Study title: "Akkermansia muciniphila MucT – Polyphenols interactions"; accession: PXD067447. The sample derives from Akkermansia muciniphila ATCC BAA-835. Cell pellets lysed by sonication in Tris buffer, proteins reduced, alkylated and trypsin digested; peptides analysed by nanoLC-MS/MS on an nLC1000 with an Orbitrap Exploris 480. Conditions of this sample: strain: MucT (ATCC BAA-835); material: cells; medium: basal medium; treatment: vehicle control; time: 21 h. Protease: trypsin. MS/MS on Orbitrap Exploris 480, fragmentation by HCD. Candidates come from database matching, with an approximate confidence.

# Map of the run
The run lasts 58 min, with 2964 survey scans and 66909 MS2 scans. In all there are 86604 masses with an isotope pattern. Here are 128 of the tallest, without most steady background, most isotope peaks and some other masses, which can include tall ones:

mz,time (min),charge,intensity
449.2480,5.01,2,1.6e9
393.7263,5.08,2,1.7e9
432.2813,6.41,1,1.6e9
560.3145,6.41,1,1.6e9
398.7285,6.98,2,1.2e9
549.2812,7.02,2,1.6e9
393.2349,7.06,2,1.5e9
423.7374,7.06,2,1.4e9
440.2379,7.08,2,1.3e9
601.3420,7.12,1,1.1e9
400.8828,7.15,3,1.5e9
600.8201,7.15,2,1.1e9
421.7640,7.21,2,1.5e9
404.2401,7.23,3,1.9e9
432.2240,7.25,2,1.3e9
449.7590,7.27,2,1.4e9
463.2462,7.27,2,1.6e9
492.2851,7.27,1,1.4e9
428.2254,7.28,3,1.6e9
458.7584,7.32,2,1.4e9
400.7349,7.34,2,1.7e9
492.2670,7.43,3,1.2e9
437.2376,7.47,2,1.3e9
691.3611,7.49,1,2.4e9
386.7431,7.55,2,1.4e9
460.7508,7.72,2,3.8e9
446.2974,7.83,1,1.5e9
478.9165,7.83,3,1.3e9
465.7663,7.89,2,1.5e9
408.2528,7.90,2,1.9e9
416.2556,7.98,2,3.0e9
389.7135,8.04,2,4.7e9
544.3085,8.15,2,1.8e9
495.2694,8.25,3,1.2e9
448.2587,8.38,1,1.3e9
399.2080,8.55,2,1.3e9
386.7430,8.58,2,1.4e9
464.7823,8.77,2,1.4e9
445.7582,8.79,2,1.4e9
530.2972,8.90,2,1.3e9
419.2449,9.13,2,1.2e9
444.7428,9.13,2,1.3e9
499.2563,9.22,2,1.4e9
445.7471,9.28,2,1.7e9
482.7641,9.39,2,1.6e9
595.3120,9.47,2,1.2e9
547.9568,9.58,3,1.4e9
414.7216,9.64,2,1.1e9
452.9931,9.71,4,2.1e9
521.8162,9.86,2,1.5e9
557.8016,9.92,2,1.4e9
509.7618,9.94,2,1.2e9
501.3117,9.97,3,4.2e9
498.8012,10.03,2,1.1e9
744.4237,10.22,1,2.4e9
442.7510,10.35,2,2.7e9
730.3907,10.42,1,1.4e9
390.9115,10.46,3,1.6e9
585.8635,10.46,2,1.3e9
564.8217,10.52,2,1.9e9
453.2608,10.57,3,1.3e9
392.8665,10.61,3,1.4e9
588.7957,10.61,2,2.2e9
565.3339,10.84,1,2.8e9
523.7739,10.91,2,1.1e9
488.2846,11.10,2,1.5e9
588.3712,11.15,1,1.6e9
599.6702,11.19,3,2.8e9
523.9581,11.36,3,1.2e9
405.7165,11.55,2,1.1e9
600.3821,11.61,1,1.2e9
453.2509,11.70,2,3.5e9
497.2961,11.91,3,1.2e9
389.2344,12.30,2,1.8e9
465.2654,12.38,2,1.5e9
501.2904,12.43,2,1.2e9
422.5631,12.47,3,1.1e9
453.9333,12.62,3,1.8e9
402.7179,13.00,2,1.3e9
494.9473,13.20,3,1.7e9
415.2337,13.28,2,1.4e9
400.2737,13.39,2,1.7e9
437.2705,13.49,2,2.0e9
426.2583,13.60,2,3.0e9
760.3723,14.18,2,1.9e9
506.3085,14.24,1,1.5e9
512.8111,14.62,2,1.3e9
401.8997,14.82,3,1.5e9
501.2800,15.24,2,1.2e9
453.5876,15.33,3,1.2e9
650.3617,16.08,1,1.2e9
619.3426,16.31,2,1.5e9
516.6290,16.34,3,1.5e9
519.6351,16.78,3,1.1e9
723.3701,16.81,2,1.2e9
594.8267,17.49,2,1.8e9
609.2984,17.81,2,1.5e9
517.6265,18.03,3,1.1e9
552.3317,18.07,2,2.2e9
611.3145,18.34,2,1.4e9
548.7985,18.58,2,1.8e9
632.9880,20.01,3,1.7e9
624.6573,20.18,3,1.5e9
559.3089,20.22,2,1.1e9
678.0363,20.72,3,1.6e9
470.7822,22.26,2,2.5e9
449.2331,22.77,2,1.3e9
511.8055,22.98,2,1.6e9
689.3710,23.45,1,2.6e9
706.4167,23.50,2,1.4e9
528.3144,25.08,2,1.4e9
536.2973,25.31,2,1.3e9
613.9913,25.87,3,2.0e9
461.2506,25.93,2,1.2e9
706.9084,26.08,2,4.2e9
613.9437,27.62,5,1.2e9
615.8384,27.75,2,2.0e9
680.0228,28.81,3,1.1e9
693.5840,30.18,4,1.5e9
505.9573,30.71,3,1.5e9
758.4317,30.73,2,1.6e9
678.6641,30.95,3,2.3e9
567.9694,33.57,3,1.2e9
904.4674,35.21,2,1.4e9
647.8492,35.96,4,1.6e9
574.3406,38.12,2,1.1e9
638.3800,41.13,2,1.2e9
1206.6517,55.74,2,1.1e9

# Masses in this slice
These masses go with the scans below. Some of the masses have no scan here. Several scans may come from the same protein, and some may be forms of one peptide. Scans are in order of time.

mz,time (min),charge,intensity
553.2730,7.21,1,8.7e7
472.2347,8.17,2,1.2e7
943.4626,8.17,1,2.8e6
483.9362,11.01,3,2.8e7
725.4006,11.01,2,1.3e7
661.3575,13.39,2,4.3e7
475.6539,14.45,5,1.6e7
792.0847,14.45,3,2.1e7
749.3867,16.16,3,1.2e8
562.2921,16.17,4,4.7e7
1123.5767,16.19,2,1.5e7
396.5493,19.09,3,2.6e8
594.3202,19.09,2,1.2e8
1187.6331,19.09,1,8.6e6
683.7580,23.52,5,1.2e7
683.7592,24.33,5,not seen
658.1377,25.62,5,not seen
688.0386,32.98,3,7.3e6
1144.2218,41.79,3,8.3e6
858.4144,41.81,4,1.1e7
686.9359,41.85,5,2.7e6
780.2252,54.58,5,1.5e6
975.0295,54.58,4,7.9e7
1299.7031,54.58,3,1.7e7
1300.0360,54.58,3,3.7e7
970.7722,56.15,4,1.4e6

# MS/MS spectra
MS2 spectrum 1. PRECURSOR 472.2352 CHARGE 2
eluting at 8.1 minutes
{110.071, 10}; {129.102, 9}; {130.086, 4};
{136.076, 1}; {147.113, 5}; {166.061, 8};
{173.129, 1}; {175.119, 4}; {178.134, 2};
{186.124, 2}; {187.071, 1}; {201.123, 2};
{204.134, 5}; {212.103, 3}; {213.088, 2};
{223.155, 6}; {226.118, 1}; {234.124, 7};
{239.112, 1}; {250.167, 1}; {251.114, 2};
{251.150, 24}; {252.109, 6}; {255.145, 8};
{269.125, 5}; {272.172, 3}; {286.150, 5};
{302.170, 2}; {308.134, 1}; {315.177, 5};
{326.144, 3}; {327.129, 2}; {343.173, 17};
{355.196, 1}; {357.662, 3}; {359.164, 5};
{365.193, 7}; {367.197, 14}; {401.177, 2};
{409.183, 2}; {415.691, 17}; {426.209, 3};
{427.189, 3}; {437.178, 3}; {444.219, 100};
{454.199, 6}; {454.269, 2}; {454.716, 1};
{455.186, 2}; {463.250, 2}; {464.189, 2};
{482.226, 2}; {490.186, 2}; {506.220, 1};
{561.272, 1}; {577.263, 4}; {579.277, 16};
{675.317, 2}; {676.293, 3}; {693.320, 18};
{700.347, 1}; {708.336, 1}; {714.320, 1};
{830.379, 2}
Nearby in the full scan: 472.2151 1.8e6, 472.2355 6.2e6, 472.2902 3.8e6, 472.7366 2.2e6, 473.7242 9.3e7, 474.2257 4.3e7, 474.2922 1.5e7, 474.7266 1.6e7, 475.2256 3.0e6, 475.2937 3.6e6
Candidate sequences: {"LHNPDYGK": "very high"}
Protein: DNA-directed RNA polymerase subunit beta' (rpoC, B2UQY1)
Fragment ions: 110.071 -> imm(H); 129.102 -> y1-H2O; 130.086 -> y1-NH3; 136.076 -> imm(Y); 147.113 -> y1; 186.124 -> y2-H2O; 204.134 -> y2; 223.155 -> a2; 251.150 -> b2; 327.129 -> internal-NPD; 365.193 -> b3; 367.197 -> y3; 415.691 -> y7++; 464.189 -> internal-HNPD; 482.226 -> y4; 561.272 -> y5-H2O; 579.277 -> y5; 676.293 -> y6-NH3; 693.320 -> y6; 830.379 -> y7

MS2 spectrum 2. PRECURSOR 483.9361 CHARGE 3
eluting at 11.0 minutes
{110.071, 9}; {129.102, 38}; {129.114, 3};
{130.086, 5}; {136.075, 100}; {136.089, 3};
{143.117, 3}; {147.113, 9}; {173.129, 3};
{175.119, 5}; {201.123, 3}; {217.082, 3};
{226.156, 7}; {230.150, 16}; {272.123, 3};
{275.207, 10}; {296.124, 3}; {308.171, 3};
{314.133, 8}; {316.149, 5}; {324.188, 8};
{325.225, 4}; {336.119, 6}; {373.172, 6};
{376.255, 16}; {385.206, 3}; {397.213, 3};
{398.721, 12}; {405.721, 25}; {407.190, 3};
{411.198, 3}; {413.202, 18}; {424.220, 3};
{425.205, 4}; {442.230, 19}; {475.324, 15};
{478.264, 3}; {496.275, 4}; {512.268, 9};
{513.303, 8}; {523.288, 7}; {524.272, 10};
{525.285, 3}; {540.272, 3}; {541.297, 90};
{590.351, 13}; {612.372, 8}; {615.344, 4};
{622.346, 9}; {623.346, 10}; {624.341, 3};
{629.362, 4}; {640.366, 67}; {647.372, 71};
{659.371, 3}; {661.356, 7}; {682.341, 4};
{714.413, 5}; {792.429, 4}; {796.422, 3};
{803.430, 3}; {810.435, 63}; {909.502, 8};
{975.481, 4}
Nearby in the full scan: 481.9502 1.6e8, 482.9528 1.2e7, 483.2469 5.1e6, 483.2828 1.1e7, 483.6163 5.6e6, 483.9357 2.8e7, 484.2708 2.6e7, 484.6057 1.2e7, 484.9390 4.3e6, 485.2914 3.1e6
Candidate sequences: {"KPSEVVYGDVTKK": "very high"}
Protein: DNA-directed RNA polymerase subunit beta' (rpoC, B2UQY1)
Fragment ions: 129.102 -> y1-H2O; 130.086 -> y1-NH3; 136.075 -> imm(Y); 147.113 -> y1; 173.129 -> internal-VT-CO; 201.123 -> internal-VT; 217.082 -> internal-SE; 226.156 -> b2; 230.150 -> internal-TK; 272.123 -> internal-GDV; 275.207 -> y2; 296.124 -> internal-PSE-H2O; 314.133 -> internal-PSE; 316.149 -> internal-SEV; 324.188 -> y6++; 336.119 -> internal-YGD; 373.172 -> internal-GDVT; 376.255 -> y3; 397.213 -> y7-NH3++; 405.721 -> y7++; 413.202 -> internal-PSEV; 424.220 -> b4-H2O; 425.205 -> b4-NH3; 442.230 -> b4; 475.324 -> y4; 478.264 -> p-NH3+++; 496.275 -> y9-NH3++; 512.268 -> internal-PSEVV; 513.303 -> a5; 523.288 -> b5-H2O; 524.272 -> b5-NH3; 541.297 -> b5; 590.351 -> y5; 612.372 -> a6; 629.362 -> y6-H2O; 640.366 -> b6; 647.372 -> y6; 661.356 -> y12++; 792.429 -> y7-H2O; 803.430 -> b7; 810.435 -> y7; 909.502 -> y8; 975.481 -> b9

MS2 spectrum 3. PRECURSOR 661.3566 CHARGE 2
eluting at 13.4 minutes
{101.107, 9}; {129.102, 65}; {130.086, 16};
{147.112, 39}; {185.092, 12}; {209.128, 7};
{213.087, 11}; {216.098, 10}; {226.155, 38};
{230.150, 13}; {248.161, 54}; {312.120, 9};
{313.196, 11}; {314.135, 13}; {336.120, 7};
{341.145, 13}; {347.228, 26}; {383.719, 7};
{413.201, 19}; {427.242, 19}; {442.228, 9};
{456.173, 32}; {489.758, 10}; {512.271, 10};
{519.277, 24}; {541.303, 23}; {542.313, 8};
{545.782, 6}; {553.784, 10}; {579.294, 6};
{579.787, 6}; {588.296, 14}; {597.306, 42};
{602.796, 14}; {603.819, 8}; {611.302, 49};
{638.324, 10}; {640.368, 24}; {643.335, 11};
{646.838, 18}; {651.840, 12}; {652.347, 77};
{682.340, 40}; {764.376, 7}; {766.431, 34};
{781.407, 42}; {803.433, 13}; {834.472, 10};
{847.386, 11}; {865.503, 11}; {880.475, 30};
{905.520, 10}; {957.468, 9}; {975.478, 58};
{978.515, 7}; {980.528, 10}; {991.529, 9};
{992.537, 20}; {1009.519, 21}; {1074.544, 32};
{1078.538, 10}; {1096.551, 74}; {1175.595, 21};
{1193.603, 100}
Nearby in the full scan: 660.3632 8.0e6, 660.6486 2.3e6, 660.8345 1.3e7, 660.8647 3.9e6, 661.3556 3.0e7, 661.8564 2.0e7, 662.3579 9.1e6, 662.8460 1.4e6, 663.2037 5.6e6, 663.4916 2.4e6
Against scan 2, this peptide measures about 128.09 Da lighter. Shared peaks include scan 2's b2, b4, b5, b6, b7, b9 and y1. Moved by the same mass: scan 2's y3 to 248.161 (y2 here), y4 to 347.228 (y3 here), y6 to 519.277 (y5 here), y7 to 682.340 (y6 here), y8 to 781.407 (y7 here).
Candidate sequences: {"KPSEVVYGDVTK": "very high"}
Protein: DNA-directed RNA polymerase subunit beta' (rpoC, B2UQY1)
Fragment ions: 101.107 -> a1; 129.102 -> y1-H2O; 130.086 -> y1-NH3; 147.112 -> y1; 185.092 -> internal-PS; 209.128 -> b2-NH3; 226.155 -> b2; 230.150 -> y2-H2O; 248.161 -> y2; 314.135 -> internal-PSE; 336.120 -> internal-YGD; 347.228 -> y3; 413.201 -> internal-PSEV; 442.228 -> b4; 512.271 -> internal-PSEVV; 519.277 -> y5; 541.303 -> b5; 579.294 -> b11-H2O++; 579.787 -> b11-NH3++; 588.296 -> b11++; 597.306 -> y11++; 640.368 -> b6; 652.347 -> p-H2O++; 682.340 -> y6; 764.376 -> y7-NH3; 781.407 -> y7; 803.433 -> b7; 880.475 -> y8; 957.468 -> b9-H2O; 975.478 -> b9; 1009.519 -> y9; 1074.544 -> b10; 1078.538 -> y10-H2O; 1096.551 -> y10; 1175.595 -> b11; 1193.603 -> y11

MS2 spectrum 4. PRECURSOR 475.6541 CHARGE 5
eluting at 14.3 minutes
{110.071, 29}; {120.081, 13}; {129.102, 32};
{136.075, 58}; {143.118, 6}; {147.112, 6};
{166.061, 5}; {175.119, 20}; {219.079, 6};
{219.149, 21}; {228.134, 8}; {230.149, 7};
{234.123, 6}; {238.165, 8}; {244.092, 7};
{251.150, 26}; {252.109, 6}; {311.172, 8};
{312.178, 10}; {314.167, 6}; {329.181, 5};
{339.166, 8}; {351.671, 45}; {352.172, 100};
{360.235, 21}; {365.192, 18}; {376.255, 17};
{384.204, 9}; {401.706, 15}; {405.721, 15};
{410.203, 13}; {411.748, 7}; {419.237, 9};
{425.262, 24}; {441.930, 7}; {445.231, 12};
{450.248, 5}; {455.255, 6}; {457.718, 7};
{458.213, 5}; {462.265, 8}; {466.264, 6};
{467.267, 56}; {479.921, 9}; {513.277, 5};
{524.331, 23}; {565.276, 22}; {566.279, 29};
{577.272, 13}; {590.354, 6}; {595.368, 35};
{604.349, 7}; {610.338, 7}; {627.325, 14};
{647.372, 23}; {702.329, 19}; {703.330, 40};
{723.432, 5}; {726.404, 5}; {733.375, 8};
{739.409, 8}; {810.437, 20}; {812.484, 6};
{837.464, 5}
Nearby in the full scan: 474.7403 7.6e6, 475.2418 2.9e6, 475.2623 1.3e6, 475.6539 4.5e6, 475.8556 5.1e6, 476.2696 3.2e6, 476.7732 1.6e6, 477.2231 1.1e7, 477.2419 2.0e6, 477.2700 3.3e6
Compared with scan 2, the neutral mass is about 924.45 Da heavier. The peaks in common include that scan's y1, y3, y5, y6, y7 and y7++.
Candidate sequences: {"LHNPDYGKKPSEVVYGDVTKK": "very high"}
Protein: DNA-directed RNA polymerase subunit beta' (rpoC, B2UQY1)
Fragment ions: 110.071 -> imm(H); 129.102 -> y1-H2O; 136.075 -> imm(Y); 147.112 -> y1; 238.165 -> y4++; 251.150 -> b2; 365.192 -> b3; 376.255 -> y3; 384.204 -> b10+++; 405.721 -> y7++; 455.255 -> y8++; 577.272 -> b5; 590.354 -> y5; 647.372 -> y6; 733.375 -> b13++; 810.437 -> y7
Likely co-fragmented peptide: EGGLAVIHR/2 at m/z 476.27, with 175.119 -> y1; 244.092 -> b3; 312.178 -> y2; 425.262 -> y3; 524.331 -> y4; 595.368 -> y5

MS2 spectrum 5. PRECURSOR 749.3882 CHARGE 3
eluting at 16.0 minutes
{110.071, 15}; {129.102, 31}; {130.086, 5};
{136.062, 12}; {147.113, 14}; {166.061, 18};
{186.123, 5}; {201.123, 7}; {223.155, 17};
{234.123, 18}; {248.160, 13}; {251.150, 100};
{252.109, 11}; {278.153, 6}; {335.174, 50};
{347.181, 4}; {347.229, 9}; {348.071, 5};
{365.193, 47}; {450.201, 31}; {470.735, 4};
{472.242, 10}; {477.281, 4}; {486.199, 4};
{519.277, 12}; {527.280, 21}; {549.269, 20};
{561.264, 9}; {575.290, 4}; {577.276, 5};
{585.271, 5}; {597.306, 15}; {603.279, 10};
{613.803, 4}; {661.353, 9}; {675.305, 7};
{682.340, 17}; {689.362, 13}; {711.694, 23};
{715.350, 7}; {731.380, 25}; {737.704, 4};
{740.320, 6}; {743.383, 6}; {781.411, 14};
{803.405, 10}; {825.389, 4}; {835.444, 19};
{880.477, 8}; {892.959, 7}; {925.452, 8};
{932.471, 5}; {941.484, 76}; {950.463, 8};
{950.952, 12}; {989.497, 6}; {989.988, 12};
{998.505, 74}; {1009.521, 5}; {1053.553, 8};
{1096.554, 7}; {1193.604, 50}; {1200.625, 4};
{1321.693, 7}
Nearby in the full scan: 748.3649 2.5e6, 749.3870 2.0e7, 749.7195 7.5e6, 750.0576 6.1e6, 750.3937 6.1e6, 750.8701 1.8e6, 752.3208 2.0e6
Against scan 4, the neutral mass is about 128.09 Da lighter. The peaks in common include scan 4's b2, b3, b5 and y1. Shifted by that mass: scan 4's y3 to 248.160 (y2 here), y6 to 519.277 (y5 here), y7 to 682.340 (y6 here).
Candidate sequences: {"LHNPDYGKKPSEVVYGDVTK": "very high"}
Protein: DNA-directed RNA polymerase subunit beta' (rpoC, B2UQY1)
Fragment ions: 110.071 -> imm(H); 129.102 -> y1-H2O; 130.086 -> y1-NH3; 147.113 -> y1; 186.123 -> internal-GK; 201.123 -> internal-VT; 223.155 -> a2; 248.160 -> y2; 251.150 -> b2; 252.109 -> internal-HN; 347.181 -> b3-H2O; 347.229 -> y3; 365.193 -> b3; 477.281 -> internal-YGKK; 519.277 -> y5; 527.280 -> b9++; 561.264 -> internal-PDYGK; 577.276 -> b5; 597.306 -> y11++; 661.353 -> y12++; 682.340 -> y6; 689.362 -> internal-PDYGKK; 711.694 -> y19+++; 743.383 -> p-H2O+++; 781.411 -> y7; 835.444 -> y15++; 880.477 -> y8; 892.959 -> b16++; 925.452 -> b8; 932.471 -> y17-H2O++; 941.484 -> y17++; 950.463 -> b17++; 989.497 -> y18-H2O++; 989.988 -> y18-NH3++; 998.505 -> y18++; 1009.521 -> y9; 1053.553 -> b9; 1096.554 -> y10; 1193.604 -> y11; 1321.693 -> y12

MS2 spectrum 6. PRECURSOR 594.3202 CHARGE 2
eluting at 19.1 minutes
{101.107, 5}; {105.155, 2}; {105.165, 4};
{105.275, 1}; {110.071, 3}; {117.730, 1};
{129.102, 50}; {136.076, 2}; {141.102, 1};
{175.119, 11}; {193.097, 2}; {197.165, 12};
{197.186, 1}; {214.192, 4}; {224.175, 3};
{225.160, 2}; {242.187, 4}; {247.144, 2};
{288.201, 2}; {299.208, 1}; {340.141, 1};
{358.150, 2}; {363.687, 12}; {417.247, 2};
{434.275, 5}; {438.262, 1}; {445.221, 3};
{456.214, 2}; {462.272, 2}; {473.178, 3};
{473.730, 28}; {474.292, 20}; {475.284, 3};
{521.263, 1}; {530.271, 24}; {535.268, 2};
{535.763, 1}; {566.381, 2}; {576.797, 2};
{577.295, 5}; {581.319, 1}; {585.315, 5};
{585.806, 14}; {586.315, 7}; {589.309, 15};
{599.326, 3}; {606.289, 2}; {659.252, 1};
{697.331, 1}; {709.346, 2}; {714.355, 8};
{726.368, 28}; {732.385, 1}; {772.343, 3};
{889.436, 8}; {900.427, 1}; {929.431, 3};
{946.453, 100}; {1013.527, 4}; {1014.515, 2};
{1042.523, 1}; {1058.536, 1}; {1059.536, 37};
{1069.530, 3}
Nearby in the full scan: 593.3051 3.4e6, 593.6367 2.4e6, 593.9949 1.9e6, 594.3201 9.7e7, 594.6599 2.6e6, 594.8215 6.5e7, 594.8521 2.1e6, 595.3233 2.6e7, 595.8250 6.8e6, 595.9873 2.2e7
Candidate sequences: {"KIGYHDWIR": "very high"}
Protein: DNA-directed RNA polymerase subunit beta' (rpoC, B2UQY1)
Fragment ions: 101.107 -> a1; 110.071 -> imm(H); 136.076 -> imm(Y); 175.119 -> y1; 214.192 -> a2; 224.175 -> b2-H2O; 225.160 -> b2-NH3; 242.187 -> b2; 288.201 -> y2; 299.208 -> b3; 358.150 -> internal-GYH; 363.687 -> y5++; 434.275 -> a4; 445.221 -> y6++; 462.272 -> b4; 473.178 -> internal-GYHD; 473.730 -> y7++; 521.263 -> y8-H2O++; 530.271 -> y8++; 581.319 -> b5-H2O; 585.315 -> p-H2O++; 585.806 -> p-NH3++; 589.309 -> y4; 599.326 -> b5; 697.331 -> b6-NH3; 709.346 -> y5-NH3; 714.355 -> b6; 726.368 -> y5; 889.436 -> y6; 900.427 -> b7; 929.431 -> y7-NH3; 946.453 -> y7; 1013.527 -> b8; 1042.523 -> y8-NH3; 1059.536 -> y8

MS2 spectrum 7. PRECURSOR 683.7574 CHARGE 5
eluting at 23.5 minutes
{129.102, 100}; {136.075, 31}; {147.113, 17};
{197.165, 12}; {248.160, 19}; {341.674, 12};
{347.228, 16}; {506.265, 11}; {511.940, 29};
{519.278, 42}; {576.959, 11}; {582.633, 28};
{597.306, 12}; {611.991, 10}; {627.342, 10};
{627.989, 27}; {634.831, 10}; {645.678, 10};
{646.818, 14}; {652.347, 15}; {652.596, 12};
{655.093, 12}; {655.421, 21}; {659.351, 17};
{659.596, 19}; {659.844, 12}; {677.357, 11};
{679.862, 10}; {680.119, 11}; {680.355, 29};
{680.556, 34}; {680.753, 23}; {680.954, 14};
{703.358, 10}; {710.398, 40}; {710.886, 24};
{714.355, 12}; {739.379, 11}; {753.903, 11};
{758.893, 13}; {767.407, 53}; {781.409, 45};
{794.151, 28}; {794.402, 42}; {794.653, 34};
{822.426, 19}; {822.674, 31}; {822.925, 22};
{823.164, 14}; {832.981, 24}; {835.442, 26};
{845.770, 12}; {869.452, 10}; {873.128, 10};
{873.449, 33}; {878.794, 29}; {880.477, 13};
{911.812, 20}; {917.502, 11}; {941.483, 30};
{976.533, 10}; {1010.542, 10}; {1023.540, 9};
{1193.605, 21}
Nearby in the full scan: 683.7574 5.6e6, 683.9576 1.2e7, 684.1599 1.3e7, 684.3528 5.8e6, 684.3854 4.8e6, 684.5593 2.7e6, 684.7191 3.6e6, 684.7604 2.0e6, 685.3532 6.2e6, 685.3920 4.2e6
Relative to scan 5, this peptide measures about 1168.61 Da heavier. Shared peaks include scan 5's y3, y5, y7, y8, y11, y11++, y15++ and y17++.
Candidate sequences: {"KIGYHDWIRLHNPDYGKKPSEVVYGDVTK": "high"}
Protein: DNA-directed RNA polymerase subunit beta' (rpoC, B2UQY1)
Fragment ions: 129.102 -> y1-H2O; 136.075 -> imm(Y); 147.113 -> y1; 248.160 -> y2; 341.674 -> y6++; 347.228 -> y3; 511.940 -> b12+++; 519.278 -> y5; 582.633 -> b14+++; 597.306 -> y11++; 627.989 -> y17+++; 652.347 -> y12-H2O++; 680.355 -> p-NH3^5; 680.556 -> p-NH3^5 isotope; 680.753 -> p-NH3^5 2nd isotope; 680.954 -> p-NH3^5 3rd isotope; 714.355 -> b6; 758.893 -> b12-NH3++; 767.407 -> b12++; 781.409 -> y7; 835.442 -> y15++; 845.770 -> b21+++; 873.449 -> b14++; 878.794 -> b22+++; 880.477 -> y8; 911.812 -> b23+++; 941.483 -> y17++; 1193.605 -> y11

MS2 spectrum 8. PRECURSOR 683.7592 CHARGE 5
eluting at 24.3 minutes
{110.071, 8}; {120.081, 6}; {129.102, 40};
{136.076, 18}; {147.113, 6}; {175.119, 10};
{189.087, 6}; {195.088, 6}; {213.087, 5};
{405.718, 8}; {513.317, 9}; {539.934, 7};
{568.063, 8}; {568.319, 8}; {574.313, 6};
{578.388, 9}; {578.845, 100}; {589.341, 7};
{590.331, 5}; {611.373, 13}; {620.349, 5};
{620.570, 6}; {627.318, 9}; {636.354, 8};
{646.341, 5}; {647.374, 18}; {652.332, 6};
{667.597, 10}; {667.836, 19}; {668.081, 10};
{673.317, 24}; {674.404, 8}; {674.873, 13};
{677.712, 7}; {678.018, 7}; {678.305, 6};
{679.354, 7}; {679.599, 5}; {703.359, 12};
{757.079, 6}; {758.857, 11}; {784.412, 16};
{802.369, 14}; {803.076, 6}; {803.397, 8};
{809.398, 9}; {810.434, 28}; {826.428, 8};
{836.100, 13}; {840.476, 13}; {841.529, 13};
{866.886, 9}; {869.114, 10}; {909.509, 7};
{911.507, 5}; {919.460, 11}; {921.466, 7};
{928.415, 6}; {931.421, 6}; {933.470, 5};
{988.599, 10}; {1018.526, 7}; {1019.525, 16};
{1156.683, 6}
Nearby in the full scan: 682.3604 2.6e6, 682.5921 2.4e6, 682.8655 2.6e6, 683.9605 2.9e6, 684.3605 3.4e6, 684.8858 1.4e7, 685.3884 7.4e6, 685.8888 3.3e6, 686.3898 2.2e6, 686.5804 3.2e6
Against scan 4, the neutral mass is about 1040.53 Da heavier. Shared peaks include scan 4's y1, y6, y7 and y7++.
Candidate sequences: {"IGYHDWIRLHNPDYGKKPSEVVYGDVTKK": "high"}
Protein: DNA-directed RNA polymerase subunit beta' (rpoC, B2UQY1)
Fragment ions: 110.071 -> imm(H); 129.102 -> y1-H2O; 136.076 -> imm(Y); 147.113 -> y1; 405.718 -> y7++; 539.934 -> b13+++; 646.341 -> b10++; 647.374 -> y6; 703.359 -> b11++; 803.076 -> b20+++; 809.398 -> b13++; 810.434 -> y7; 836.100 -> b21+++; 869.114 -> b22+++; 909.509 -> y8; 919.460 -> b15++

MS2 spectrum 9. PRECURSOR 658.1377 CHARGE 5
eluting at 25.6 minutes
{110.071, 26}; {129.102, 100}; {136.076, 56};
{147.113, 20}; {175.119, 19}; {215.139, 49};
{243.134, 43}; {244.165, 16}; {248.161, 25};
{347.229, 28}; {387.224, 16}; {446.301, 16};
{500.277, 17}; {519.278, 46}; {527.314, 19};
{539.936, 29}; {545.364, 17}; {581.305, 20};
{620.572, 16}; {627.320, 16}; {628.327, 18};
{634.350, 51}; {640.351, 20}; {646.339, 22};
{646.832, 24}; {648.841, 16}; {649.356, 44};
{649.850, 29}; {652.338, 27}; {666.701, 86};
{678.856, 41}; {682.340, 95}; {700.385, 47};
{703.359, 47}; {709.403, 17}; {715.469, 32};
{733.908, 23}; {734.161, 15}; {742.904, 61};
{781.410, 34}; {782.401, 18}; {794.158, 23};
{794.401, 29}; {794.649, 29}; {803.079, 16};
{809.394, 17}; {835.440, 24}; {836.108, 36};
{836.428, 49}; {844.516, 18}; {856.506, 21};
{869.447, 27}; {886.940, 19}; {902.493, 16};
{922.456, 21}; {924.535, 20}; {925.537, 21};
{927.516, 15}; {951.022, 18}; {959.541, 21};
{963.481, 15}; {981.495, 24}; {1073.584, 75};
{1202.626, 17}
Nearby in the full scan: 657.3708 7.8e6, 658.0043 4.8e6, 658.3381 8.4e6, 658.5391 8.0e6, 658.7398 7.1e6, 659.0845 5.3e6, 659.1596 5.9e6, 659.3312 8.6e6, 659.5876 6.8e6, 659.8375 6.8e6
Compared with scan 7, the neutral mass is about 128.10 Da lighter. Shared peaks include scan 7's y1, y2, y3, y5, y7 and y15++. Shifted by that mass, divided by the ion's charge: that scan's b12++ to 703.359 (b11++ here), b14++ to 809.394 (b13++ here), b14+++ to 539.936 (b13+++ here).
Candidate sequences: {"IGYHDWIRLHNPDYGKKPSEVVYGDVTK": "high"}
Protein: DNA-directed RNA polymerase subunit beta' (rpoC, B2UQY1)
Fragment ions: 110.071 -> imm(H); 129.102 -> y1-H2O; 136.076 -> imm(Y); 147.113 -> y1; 248.161 -> y2; 347.229 -> y3; 519.278 -> y5; 539.936 -> b13+++; 646.339 -> b10++; 682.340 -> y6; 703.359 -> b11++; 781.410 -> y7; 809.394 -> b13++; 835.440 -> y15++

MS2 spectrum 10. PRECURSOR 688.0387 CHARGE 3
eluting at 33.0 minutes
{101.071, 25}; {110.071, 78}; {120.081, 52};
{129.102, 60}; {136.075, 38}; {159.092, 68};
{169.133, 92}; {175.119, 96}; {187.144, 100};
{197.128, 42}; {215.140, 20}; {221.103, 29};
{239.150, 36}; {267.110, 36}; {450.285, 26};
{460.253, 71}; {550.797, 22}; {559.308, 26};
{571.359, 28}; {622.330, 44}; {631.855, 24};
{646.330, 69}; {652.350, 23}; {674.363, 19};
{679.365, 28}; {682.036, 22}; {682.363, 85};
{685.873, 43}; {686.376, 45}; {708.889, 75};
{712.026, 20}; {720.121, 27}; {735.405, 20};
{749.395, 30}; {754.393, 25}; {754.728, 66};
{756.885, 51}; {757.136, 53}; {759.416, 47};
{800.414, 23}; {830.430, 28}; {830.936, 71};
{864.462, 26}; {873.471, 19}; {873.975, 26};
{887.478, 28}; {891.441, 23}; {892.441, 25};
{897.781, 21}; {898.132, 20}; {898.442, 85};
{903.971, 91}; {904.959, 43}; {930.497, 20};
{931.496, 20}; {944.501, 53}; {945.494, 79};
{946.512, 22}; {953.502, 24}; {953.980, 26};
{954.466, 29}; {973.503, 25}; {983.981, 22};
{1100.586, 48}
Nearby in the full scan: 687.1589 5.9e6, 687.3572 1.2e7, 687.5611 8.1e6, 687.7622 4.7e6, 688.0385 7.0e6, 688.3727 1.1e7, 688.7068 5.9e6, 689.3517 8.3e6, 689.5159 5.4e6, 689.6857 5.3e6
Candidate sequences: {"VRFNEIWPRELGYINR": "very high"}
Protein: DNA-directed RNA polymerase subunit beta' (rpoC, B2UQY1)
Fragment ions: 120.081 -> b2-NH3++; 136.075 -> imm(Y); 159.092 -> imm(W); 175.119 -> y1; 239.150 -> b2-NH3; 550.797 -> y9-NH3++; 559.308 -> y9++; 622.330 -> y5; 646.330 -> b5; 652.350 -> y10++; 682.036 -> p-H2O+++; 682.363 -> p-NH3+++; 708.889 -> y11++; 735.405 -> y6; 749.395 -> b12++; 759.416 -> b6; 830.430 -> y13++; 830.936 -> b13++; 864.462 -> y7; 887.478 -> b14++; 903.971 -> y14++; 944.501 -> b15++; 945.494 -> b7; 973.503 -> y15-NH3++; 1100.586 -> y9-NH3

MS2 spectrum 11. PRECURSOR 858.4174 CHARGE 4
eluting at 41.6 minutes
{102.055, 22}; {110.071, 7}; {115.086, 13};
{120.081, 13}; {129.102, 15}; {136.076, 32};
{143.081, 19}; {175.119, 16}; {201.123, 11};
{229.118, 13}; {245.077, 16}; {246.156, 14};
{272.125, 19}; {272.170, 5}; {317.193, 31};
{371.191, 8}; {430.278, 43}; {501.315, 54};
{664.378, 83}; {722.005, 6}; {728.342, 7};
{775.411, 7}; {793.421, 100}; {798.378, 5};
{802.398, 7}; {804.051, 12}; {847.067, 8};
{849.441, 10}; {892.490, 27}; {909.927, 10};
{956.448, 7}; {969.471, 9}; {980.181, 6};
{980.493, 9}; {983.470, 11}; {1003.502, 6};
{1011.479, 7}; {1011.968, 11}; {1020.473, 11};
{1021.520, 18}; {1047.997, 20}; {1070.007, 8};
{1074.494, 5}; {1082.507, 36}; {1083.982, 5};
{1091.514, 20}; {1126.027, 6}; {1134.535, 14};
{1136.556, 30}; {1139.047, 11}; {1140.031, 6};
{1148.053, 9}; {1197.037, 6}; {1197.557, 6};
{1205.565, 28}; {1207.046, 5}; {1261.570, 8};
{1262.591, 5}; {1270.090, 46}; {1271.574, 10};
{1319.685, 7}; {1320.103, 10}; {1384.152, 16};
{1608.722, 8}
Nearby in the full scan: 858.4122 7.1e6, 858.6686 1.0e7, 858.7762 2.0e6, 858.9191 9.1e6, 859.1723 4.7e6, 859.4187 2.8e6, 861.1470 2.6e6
Candidate sequences: {"AAEVQNNQDNHHHLPLFESIDEVEYAIAAR": "very high"}
Protein: DNA-directed RNA polymerase subunit beta' (rpoC, B2UQY1)
Fragment ions: 102.055 -> imm(E); 110.071 -> imm(H); 115.086 -> a2; 120.081 -> imm(F); 136.076 -> imm(Y); 143.081 -> b2; 175.119 -> y1; 201.123 -> internal-SI; 229.118 -> internal-EV; 245.077 -> internal-DE; 246.156 -> y2; 272.125 -> b3; 317.193 -> y3; 371.191 -> b4; 430.278 -> y4; 501.315 -> y5; 664.378 -> y6; 775.411 -> y7-H2O; 793.421 -> y7; 798.378 -> y14-NH3++; 804.051 -> b21+++; 847.067 -> b22+++; 892.490 -> y8; 909.927 -> b16++; 983.470 -> b17++; 1021.520 -> y9; 1047.997 -> b18++; 1082.507 -> b19-H2O++; 1091.514 -> b19++; 1136.556 -> y10; 1139.047 -> b20-H2O++; 1148.053 -> b20++; 1197.037 -> b21-NH3++; 1205.565 -> b21++; 1261.570 -> b22-NH3++; 1270.090 -> b22++; 1384.152 -> b24++; 1608.722 -> b14

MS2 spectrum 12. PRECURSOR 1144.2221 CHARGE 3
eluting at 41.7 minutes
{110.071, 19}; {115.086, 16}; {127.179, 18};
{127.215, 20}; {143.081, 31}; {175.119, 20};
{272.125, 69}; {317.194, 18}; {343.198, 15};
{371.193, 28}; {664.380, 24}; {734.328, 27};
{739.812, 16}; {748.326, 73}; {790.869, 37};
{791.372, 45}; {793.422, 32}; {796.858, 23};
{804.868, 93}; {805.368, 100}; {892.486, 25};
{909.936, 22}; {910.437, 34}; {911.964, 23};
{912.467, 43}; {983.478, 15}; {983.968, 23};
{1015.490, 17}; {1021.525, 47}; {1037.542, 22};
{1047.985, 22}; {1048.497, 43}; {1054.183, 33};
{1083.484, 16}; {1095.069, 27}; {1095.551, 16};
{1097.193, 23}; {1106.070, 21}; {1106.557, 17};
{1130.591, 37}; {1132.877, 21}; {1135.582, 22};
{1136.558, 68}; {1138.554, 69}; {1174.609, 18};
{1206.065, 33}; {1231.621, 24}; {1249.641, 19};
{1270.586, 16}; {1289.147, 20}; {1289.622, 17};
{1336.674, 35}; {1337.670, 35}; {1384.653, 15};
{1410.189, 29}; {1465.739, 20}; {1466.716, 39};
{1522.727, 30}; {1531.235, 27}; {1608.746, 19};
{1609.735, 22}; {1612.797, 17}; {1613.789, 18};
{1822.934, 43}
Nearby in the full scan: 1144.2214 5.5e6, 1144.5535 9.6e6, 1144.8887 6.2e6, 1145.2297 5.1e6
Same neutral mass as scan 11, at another charge and at about the same time. Shared peaks include that scan's b18++, y1, y3, y6, y7, y8, y9 and y10.
Candidate sequences: {"AAEVQNNQDNHHHLPLFESIDEVEYAIAAR": "very high"}
Protein: DNA-directed RNA polymerase subunit beta' (rpoC, B2UQY1)
Fragment ions: 110.071 -> imm(H); 115.086 -> a2; 143.081 -> b2; 175.119 -> y1; 272.125 -> b3; 317.194 -> y3; 343.198 -> a4; 371.193 -> b4; 664.380 -> y6; 739.812 -> b13-NH3++; 748.326 -> b13++; 793.422 -> y7; 804.868 -> b14++; 805.368 -> b14++ isotope; 892.486 -> y8; 909.936 -> b16++; 910.437 -> b16++ isotope; 911.964 -> y16++; 912.467 -> y16++ isotope; 983.478 -> b17++; 1021.525 -> y9; 1047.985 -> b18++; 1136.558 -> y10; 1138.554 -> p-NH3+++; 1231.621 -> y11-H2O; 1249.641 -> y11; 1336.674 -> y12; 1337.670 -> y12 isotope; 1466.716 -> y25++; 1608.746 -> b14; 1609.735 -> b14 isotope; 1612.797 -> y14; 1613.789 -> y14 isotope; 1822.934 -> y16

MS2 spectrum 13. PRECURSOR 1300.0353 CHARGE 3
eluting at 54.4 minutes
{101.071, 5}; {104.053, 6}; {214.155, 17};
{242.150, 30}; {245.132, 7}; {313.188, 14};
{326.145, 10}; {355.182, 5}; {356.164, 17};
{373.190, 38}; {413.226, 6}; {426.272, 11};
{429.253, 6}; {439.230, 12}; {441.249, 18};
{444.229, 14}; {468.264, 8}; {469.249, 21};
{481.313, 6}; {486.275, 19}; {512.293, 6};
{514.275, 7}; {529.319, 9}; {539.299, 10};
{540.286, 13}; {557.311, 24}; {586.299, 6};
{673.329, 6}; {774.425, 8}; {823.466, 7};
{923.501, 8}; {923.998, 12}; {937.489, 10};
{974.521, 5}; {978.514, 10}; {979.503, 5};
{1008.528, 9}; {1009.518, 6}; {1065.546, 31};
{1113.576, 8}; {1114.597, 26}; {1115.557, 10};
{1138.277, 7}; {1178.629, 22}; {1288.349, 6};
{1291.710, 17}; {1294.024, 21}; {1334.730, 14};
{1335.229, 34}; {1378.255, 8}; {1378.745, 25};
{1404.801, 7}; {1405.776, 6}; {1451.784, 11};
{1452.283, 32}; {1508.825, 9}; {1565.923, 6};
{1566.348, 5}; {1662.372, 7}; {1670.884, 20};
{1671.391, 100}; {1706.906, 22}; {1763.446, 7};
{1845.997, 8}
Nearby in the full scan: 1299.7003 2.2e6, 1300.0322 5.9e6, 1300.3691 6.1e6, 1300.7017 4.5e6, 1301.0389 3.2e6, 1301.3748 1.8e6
Candidate sequences: {"QLMLAPN[Deamidated]NIFSPASGKPIATPTQDIILGAYFLTHTR": "low", "QLMLAPNN[Deamidated]IFSPASGKPIATPTQDIILGAYFLTHTR": "very low"}
Same sequence; the site is what is uncertain.
Protein: DNA-directed RNA polymerase subunit beta' (rpoC, B2UQY1), if the peptide is right
Fragment ions, taking the likeliest candidate: 101.071 -> a1; 104.053 -> imm(M); 214.155 -> a2; 242.150 -> b2; 245.132 -> internal-LM; 355.182 -> b3-H2O; 356.164 -> b3-NH3; 373.190 -> b3; 413.226 -> y3; 429.253 -> internal-LMLA; 441.249 -> internal-PASGK; 468.264 -> b4-H2O; 469.249 -> y7++; 486.275 -> b4; 514.275 -> y4; 529.319 -> a5; 539.299 -> b5-H2O; 540.286 -> b5-NH3; 557.311 -> b5; 774.425 -> y6; 923.501 -> y16++; 923.998 -> y16++ isotope; 937.489 -> y7; 978.514 -> b9-H2O; 979.503 -> b9-NH3; 1008.528 -> y8; 1065.546 -> y9; 1114.597 -> y20++; 1178.629 -> y10; 1291.710 -> y11; 1294.024 -> p-H2O+++; 1334.730 -> y25++; 1335.229 -> y25++ isotope; 1378.255 -> y26++; 1404.801 -> y12; 1451.784 -> y27++; 1452.283 -> y27++ isotope; 1662.372 -> y31-H2O++; 1671.391 -> y31++; 1706.906 -> y32++; 1763.446 -> y33++; 1845.997 -> y16

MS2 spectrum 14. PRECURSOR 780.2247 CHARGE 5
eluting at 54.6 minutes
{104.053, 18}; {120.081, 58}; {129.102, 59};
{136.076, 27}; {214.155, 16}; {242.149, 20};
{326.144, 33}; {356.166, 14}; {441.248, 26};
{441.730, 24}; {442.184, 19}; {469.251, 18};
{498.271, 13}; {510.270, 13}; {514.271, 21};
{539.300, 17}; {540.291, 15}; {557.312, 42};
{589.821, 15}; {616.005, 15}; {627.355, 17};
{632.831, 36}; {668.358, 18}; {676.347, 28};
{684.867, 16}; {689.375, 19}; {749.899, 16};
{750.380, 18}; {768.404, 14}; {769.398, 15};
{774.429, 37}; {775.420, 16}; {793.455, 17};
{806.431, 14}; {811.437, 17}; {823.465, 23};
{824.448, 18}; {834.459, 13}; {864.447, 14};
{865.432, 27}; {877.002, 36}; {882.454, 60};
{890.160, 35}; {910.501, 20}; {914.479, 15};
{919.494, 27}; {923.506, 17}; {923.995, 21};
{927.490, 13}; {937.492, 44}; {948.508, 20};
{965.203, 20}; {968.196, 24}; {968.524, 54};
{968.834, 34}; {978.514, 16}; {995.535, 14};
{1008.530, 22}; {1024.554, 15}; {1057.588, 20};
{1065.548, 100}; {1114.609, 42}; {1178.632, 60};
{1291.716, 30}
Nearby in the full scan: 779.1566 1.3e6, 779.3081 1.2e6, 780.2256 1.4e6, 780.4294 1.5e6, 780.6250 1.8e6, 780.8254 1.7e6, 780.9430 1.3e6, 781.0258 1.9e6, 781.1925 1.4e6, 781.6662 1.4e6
Candidate sequences: {"QLMLAPNNIFSPASGKPIATPTQDIILGAYFLTHTR": "high"}
Protein: DNA-directed RNA polymerase subunit beta' (rpoC, B2UQY1)
Fragment ions: 104.053 -> imm(M); 120.081 -> imm(F); 136.076 -> imm(Y); 214.155 -> a2; 242.149 -> b2; 326.144 -> internal-PNN; 356.166 -> b3-NH3; 441.248 -> internal-PASGK; 469.251 -> y7++; 514.271 -> y4; 539.300 -> b5-H2O; 540.291 -> b5-NH3; 557.312 -> b5; 589.821 -> y10++; 616.005 -> y16+++; 627.355 -> y5; 668.358 -> internal-PTQDII; 768.404 -> b7; 774.429 -> y6; 824.448 -> y14++; 864.447 -> b8-H2O; 865.432 -> b8-NH3; 882.454 -> b8; 890.160 -> y25+++; 914.479 -> y16-H2O++; 919.494 -> y7-H2O; 923.506 -> y16++; 937.492 -> y7; 968.196 -> y27+++; 968.524 -> y27+++ isotope; 978.514 -> b9-NH3; 995.535 -> b9; 1008.530 -> y8; 1065.548 -> y9; 1114.609 -> y20++; 1178.632 -> y10; 1291.716 -> y11

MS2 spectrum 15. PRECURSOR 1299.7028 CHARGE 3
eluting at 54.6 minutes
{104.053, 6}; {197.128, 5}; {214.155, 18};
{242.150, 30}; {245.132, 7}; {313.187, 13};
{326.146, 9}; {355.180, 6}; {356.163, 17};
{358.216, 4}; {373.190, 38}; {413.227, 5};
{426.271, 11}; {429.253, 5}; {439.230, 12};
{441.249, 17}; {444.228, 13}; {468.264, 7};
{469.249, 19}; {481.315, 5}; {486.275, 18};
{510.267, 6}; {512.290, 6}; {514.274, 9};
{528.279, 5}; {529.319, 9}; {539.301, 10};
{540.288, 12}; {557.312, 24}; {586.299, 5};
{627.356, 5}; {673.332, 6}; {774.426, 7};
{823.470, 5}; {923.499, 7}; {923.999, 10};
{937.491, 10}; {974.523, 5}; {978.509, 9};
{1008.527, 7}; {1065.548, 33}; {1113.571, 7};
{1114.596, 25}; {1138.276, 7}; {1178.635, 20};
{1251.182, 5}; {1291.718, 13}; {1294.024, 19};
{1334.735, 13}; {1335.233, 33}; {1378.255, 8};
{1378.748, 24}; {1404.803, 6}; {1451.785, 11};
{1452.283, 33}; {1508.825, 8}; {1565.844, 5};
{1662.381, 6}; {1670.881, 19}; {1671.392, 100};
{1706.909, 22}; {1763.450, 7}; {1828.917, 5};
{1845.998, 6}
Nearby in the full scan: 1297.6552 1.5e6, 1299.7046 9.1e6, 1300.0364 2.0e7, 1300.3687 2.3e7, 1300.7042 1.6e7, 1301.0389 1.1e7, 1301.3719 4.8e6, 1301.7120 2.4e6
The same neutral mass as scan 14, in a different charge state and at about the same time. Shared peaks include that scan's y6, y7, y7++, y8, y9, y10, y11 and y16++.
Candidate sequences: {"QLMLAPNNIFSPASGKPIATPTQDIILGAYFLTHTR": "very high"}
Protein: DNA-directed RNA polymerase subunit beta' (rpoC, B2UQY1)
Fragment ions: 104.053 -> imm(M); 214.155 -> a2; 242.150 -> b2; 245.132 -> internal-LM; 326.146 -> internal-PNN; 355.180 -> b3-H2O; 356.163 -> b3-NH3; 358.216 -> internal-LML; 373.190 -> b3; 413.227 -> y3; 429.253 -> internal-LMLA; 439.230 -> internal-PNNI; 441.249 -> internal-PASGK; 468.264 -> b4-H2O; 469.249 -> y7++; 486.275 -> b4; 514.274 -> y4; 529.319 -> a5; 539.301 -> b5-H2O; 540.288 -> b5-NH3; 557.312 -> b5; 586.299 -> internal-PNNIF; 627.356 -> y5; 673.332 -> internal-PNNIFS; 774.426 -> y6; 923.499 -> y16++; 923.999 -> y16++ isotope; 937.491 -> y7; 978.509 -> b9-NH3; 1008.527 -> y8; 1065.548 -> y9; 1178.635 -> y10; 1291.718 -> y11; 1294.024 -> p-NH3+++; 1334.735 -> y25++; 1335.233 -> y25++ isotope; 1378.255 -> y26++; 1378.748 -> y26++ isotope; 1404.803 -> y12; 1451.785 -> y27++; 1452.283 -> y27++ isotope; 1662.381 -> y31-NH3++; 1670.881 -> y31++; 1845.998 -> y16

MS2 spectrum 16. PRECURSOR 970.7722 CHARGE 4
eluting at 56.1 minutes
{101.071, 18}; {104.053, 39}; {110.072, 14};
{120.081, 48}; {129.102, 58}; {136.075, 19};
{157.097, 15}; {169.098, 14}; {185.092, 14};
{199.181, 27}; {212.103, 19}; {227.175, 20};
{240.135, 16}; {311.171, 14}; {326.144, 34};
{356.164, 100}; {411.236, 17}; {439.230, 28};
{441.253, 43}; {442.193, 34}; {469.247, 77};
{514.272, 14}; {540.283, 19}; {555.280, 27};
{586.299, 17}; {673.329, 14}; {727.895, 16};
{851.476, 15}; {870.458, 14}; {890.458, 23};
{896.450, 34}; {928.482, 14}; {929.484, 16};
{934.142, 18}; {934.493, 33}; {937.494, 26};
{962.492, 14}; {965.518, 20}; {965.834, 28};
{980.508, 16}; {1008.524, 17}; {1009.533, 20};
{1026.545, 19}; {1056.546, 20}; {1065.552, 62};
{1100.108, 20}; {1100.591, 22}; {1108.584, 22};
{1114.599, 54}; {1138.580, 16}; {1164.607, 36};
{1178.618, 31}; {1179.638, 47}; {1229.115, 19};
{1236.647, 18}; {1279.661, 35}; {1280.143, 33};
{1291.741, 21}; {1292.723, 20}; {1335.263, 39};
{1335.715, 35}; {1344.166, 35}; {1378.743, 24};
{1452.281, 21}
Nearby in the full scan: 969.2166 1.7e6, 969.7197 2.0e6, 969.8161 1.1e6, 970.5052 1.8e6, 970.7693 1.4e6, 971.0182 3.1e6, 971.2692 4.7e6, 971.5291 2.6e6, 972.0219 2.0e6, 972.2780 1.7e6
Against scan 15, this peptide measures about 17.03 Da lighter. The peaks in common include that scan's y4, y7, y8, y9, y10 and y11. Shifted by that mass: that scan's b3 to 356.164, b4 to 469.247, b5 to 540.283.
Candidate sequences: {"[Gln->pyro-Glu]-QLMLAPNNIFSPASGKPIATPTQDIILGAYFLTHTR": "high"}
Protein: DNA-directed RNA polymerase subunit beta' (rpoC, B2UQY1)
Fragment ions: 101.071 -> imm(Q); 104.053 -> imm(M); 110.072 -> imm(H); 120.081 -> imm(F); 136.075 -> imm(Y); 326.144 -> internal-PNN; 356.164 -> b3; 439.230 -> internal-PNNI; 441.253 -> a4; 442.193 -> internal-PTQD; 469.247 -> b4; 514.272 -> y4; 540.283 -> b5; 555.280 -> internal-PTQDI; 586.299 -> internal-PNNIF; 673.329 -> internal-PNNIFS; 937.494 -> y7; 965.518 -> y17-NH3++; 1008.524 -> y8; 1009.533 -> y18++; 1065.552 -> y9; 1108.584 -> b22-NH3++; 1114.599 -> y20++; 1178.618 -> y10; 1291.741 -> y11

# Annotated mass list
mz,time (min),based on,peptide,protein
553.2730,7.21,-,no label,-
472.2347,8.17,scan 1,LHNPDYGK,rpoC
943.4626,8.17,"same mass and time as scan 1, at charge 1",LHNPDYGK,rpoC
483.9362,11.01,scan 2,KPSEVVYGDVTKK,rpoC
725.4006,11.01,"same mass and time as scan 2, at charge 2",KPSEVVYGDVTKK,rpoC
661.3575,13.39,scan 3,KPSEVVYGDVTK,rpoC
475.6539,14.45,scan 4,LHNPDYGKKPSEVVYGDVTKK,rpoC
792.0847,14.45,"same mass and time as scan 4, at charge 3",LHNPDYGKKPSEVVYGDVTKK,rpoC
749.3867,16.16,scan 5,LHNPDYGKKPSEVVYGDVTK,rpoC
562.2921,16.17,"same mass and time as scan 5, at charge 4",LHNPDYGKKPSEVVYGDVTK,rpoC
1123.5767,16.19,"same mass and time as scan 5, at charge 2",LHNPDYGKKPSEVVYGDVTK,rpoC
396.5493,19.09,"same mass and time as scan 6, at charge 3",KIGYHDWIR,rpoC
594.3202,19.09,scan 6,KIGYHDWIR,rpoC
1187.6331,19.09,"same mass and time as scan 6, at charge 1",KIGYHDWIR,rpoC
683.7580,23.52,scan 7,KIGYHDWIRLHNPDYGKKPSEVVYGDVTK,rpoC
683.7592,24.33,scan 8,IGYHDWIRLHNPDYGKKPSEVVYGDVTKK,rpoC
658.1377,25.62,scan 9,IGYHDWIRLHNPDYGKKPSEVVYGDVTK,rpoC
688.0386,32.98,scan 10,VRFNEIWPRELGYINR,rpoC
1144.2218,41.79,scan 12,AAEVQNNQDNHHHLPLFESIDEVEYAIAAR,rpoC
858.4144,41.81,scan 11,AAEVQNNQDNHHHLPLFESIDEVEYAIAAR,rpoC
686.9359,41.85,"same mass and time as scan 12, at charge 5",AAEVQNNQDNHHHLPLFESIDEVEYAIAAR,rpoC
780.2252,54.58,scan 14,QLMLAPNNIFSPASGKPIATPTQDIILGAYFLTHTR,rpoC
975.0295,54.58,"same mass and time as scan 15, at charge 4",QLMLAPNNIFSPASGKPIATPTQDIILGAYFLTHTR,rpoC
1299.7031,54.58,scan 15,QLMLAPNNIFSPASGKPIATPTQDIILGAYFLTHTR,rpoC
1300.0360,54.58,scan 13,QLMLAPN[Deamidated]NIFSPASGKPIATPTQDIILGAYFLTHTR (uncertain),"rpoC, if the peptide is right"
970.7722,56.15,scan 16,[Gln->pyro-Glu]-QLMLAPNNIFSPASGKPIATPTQDIILGAYFLTHTR,rpoC

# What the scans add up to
- Scans 1, 2, 3, 4, 5, 6, 7, 8, 9, 10, 11, 12, 14, 15 and 16: 12 peptides of DNA-directed RNA polymerase subunit beta' (rpoC, B2UQY1). These scans cover residues 486-581 and 590-605 of its 1398 residues. Scan 13 may belong here too.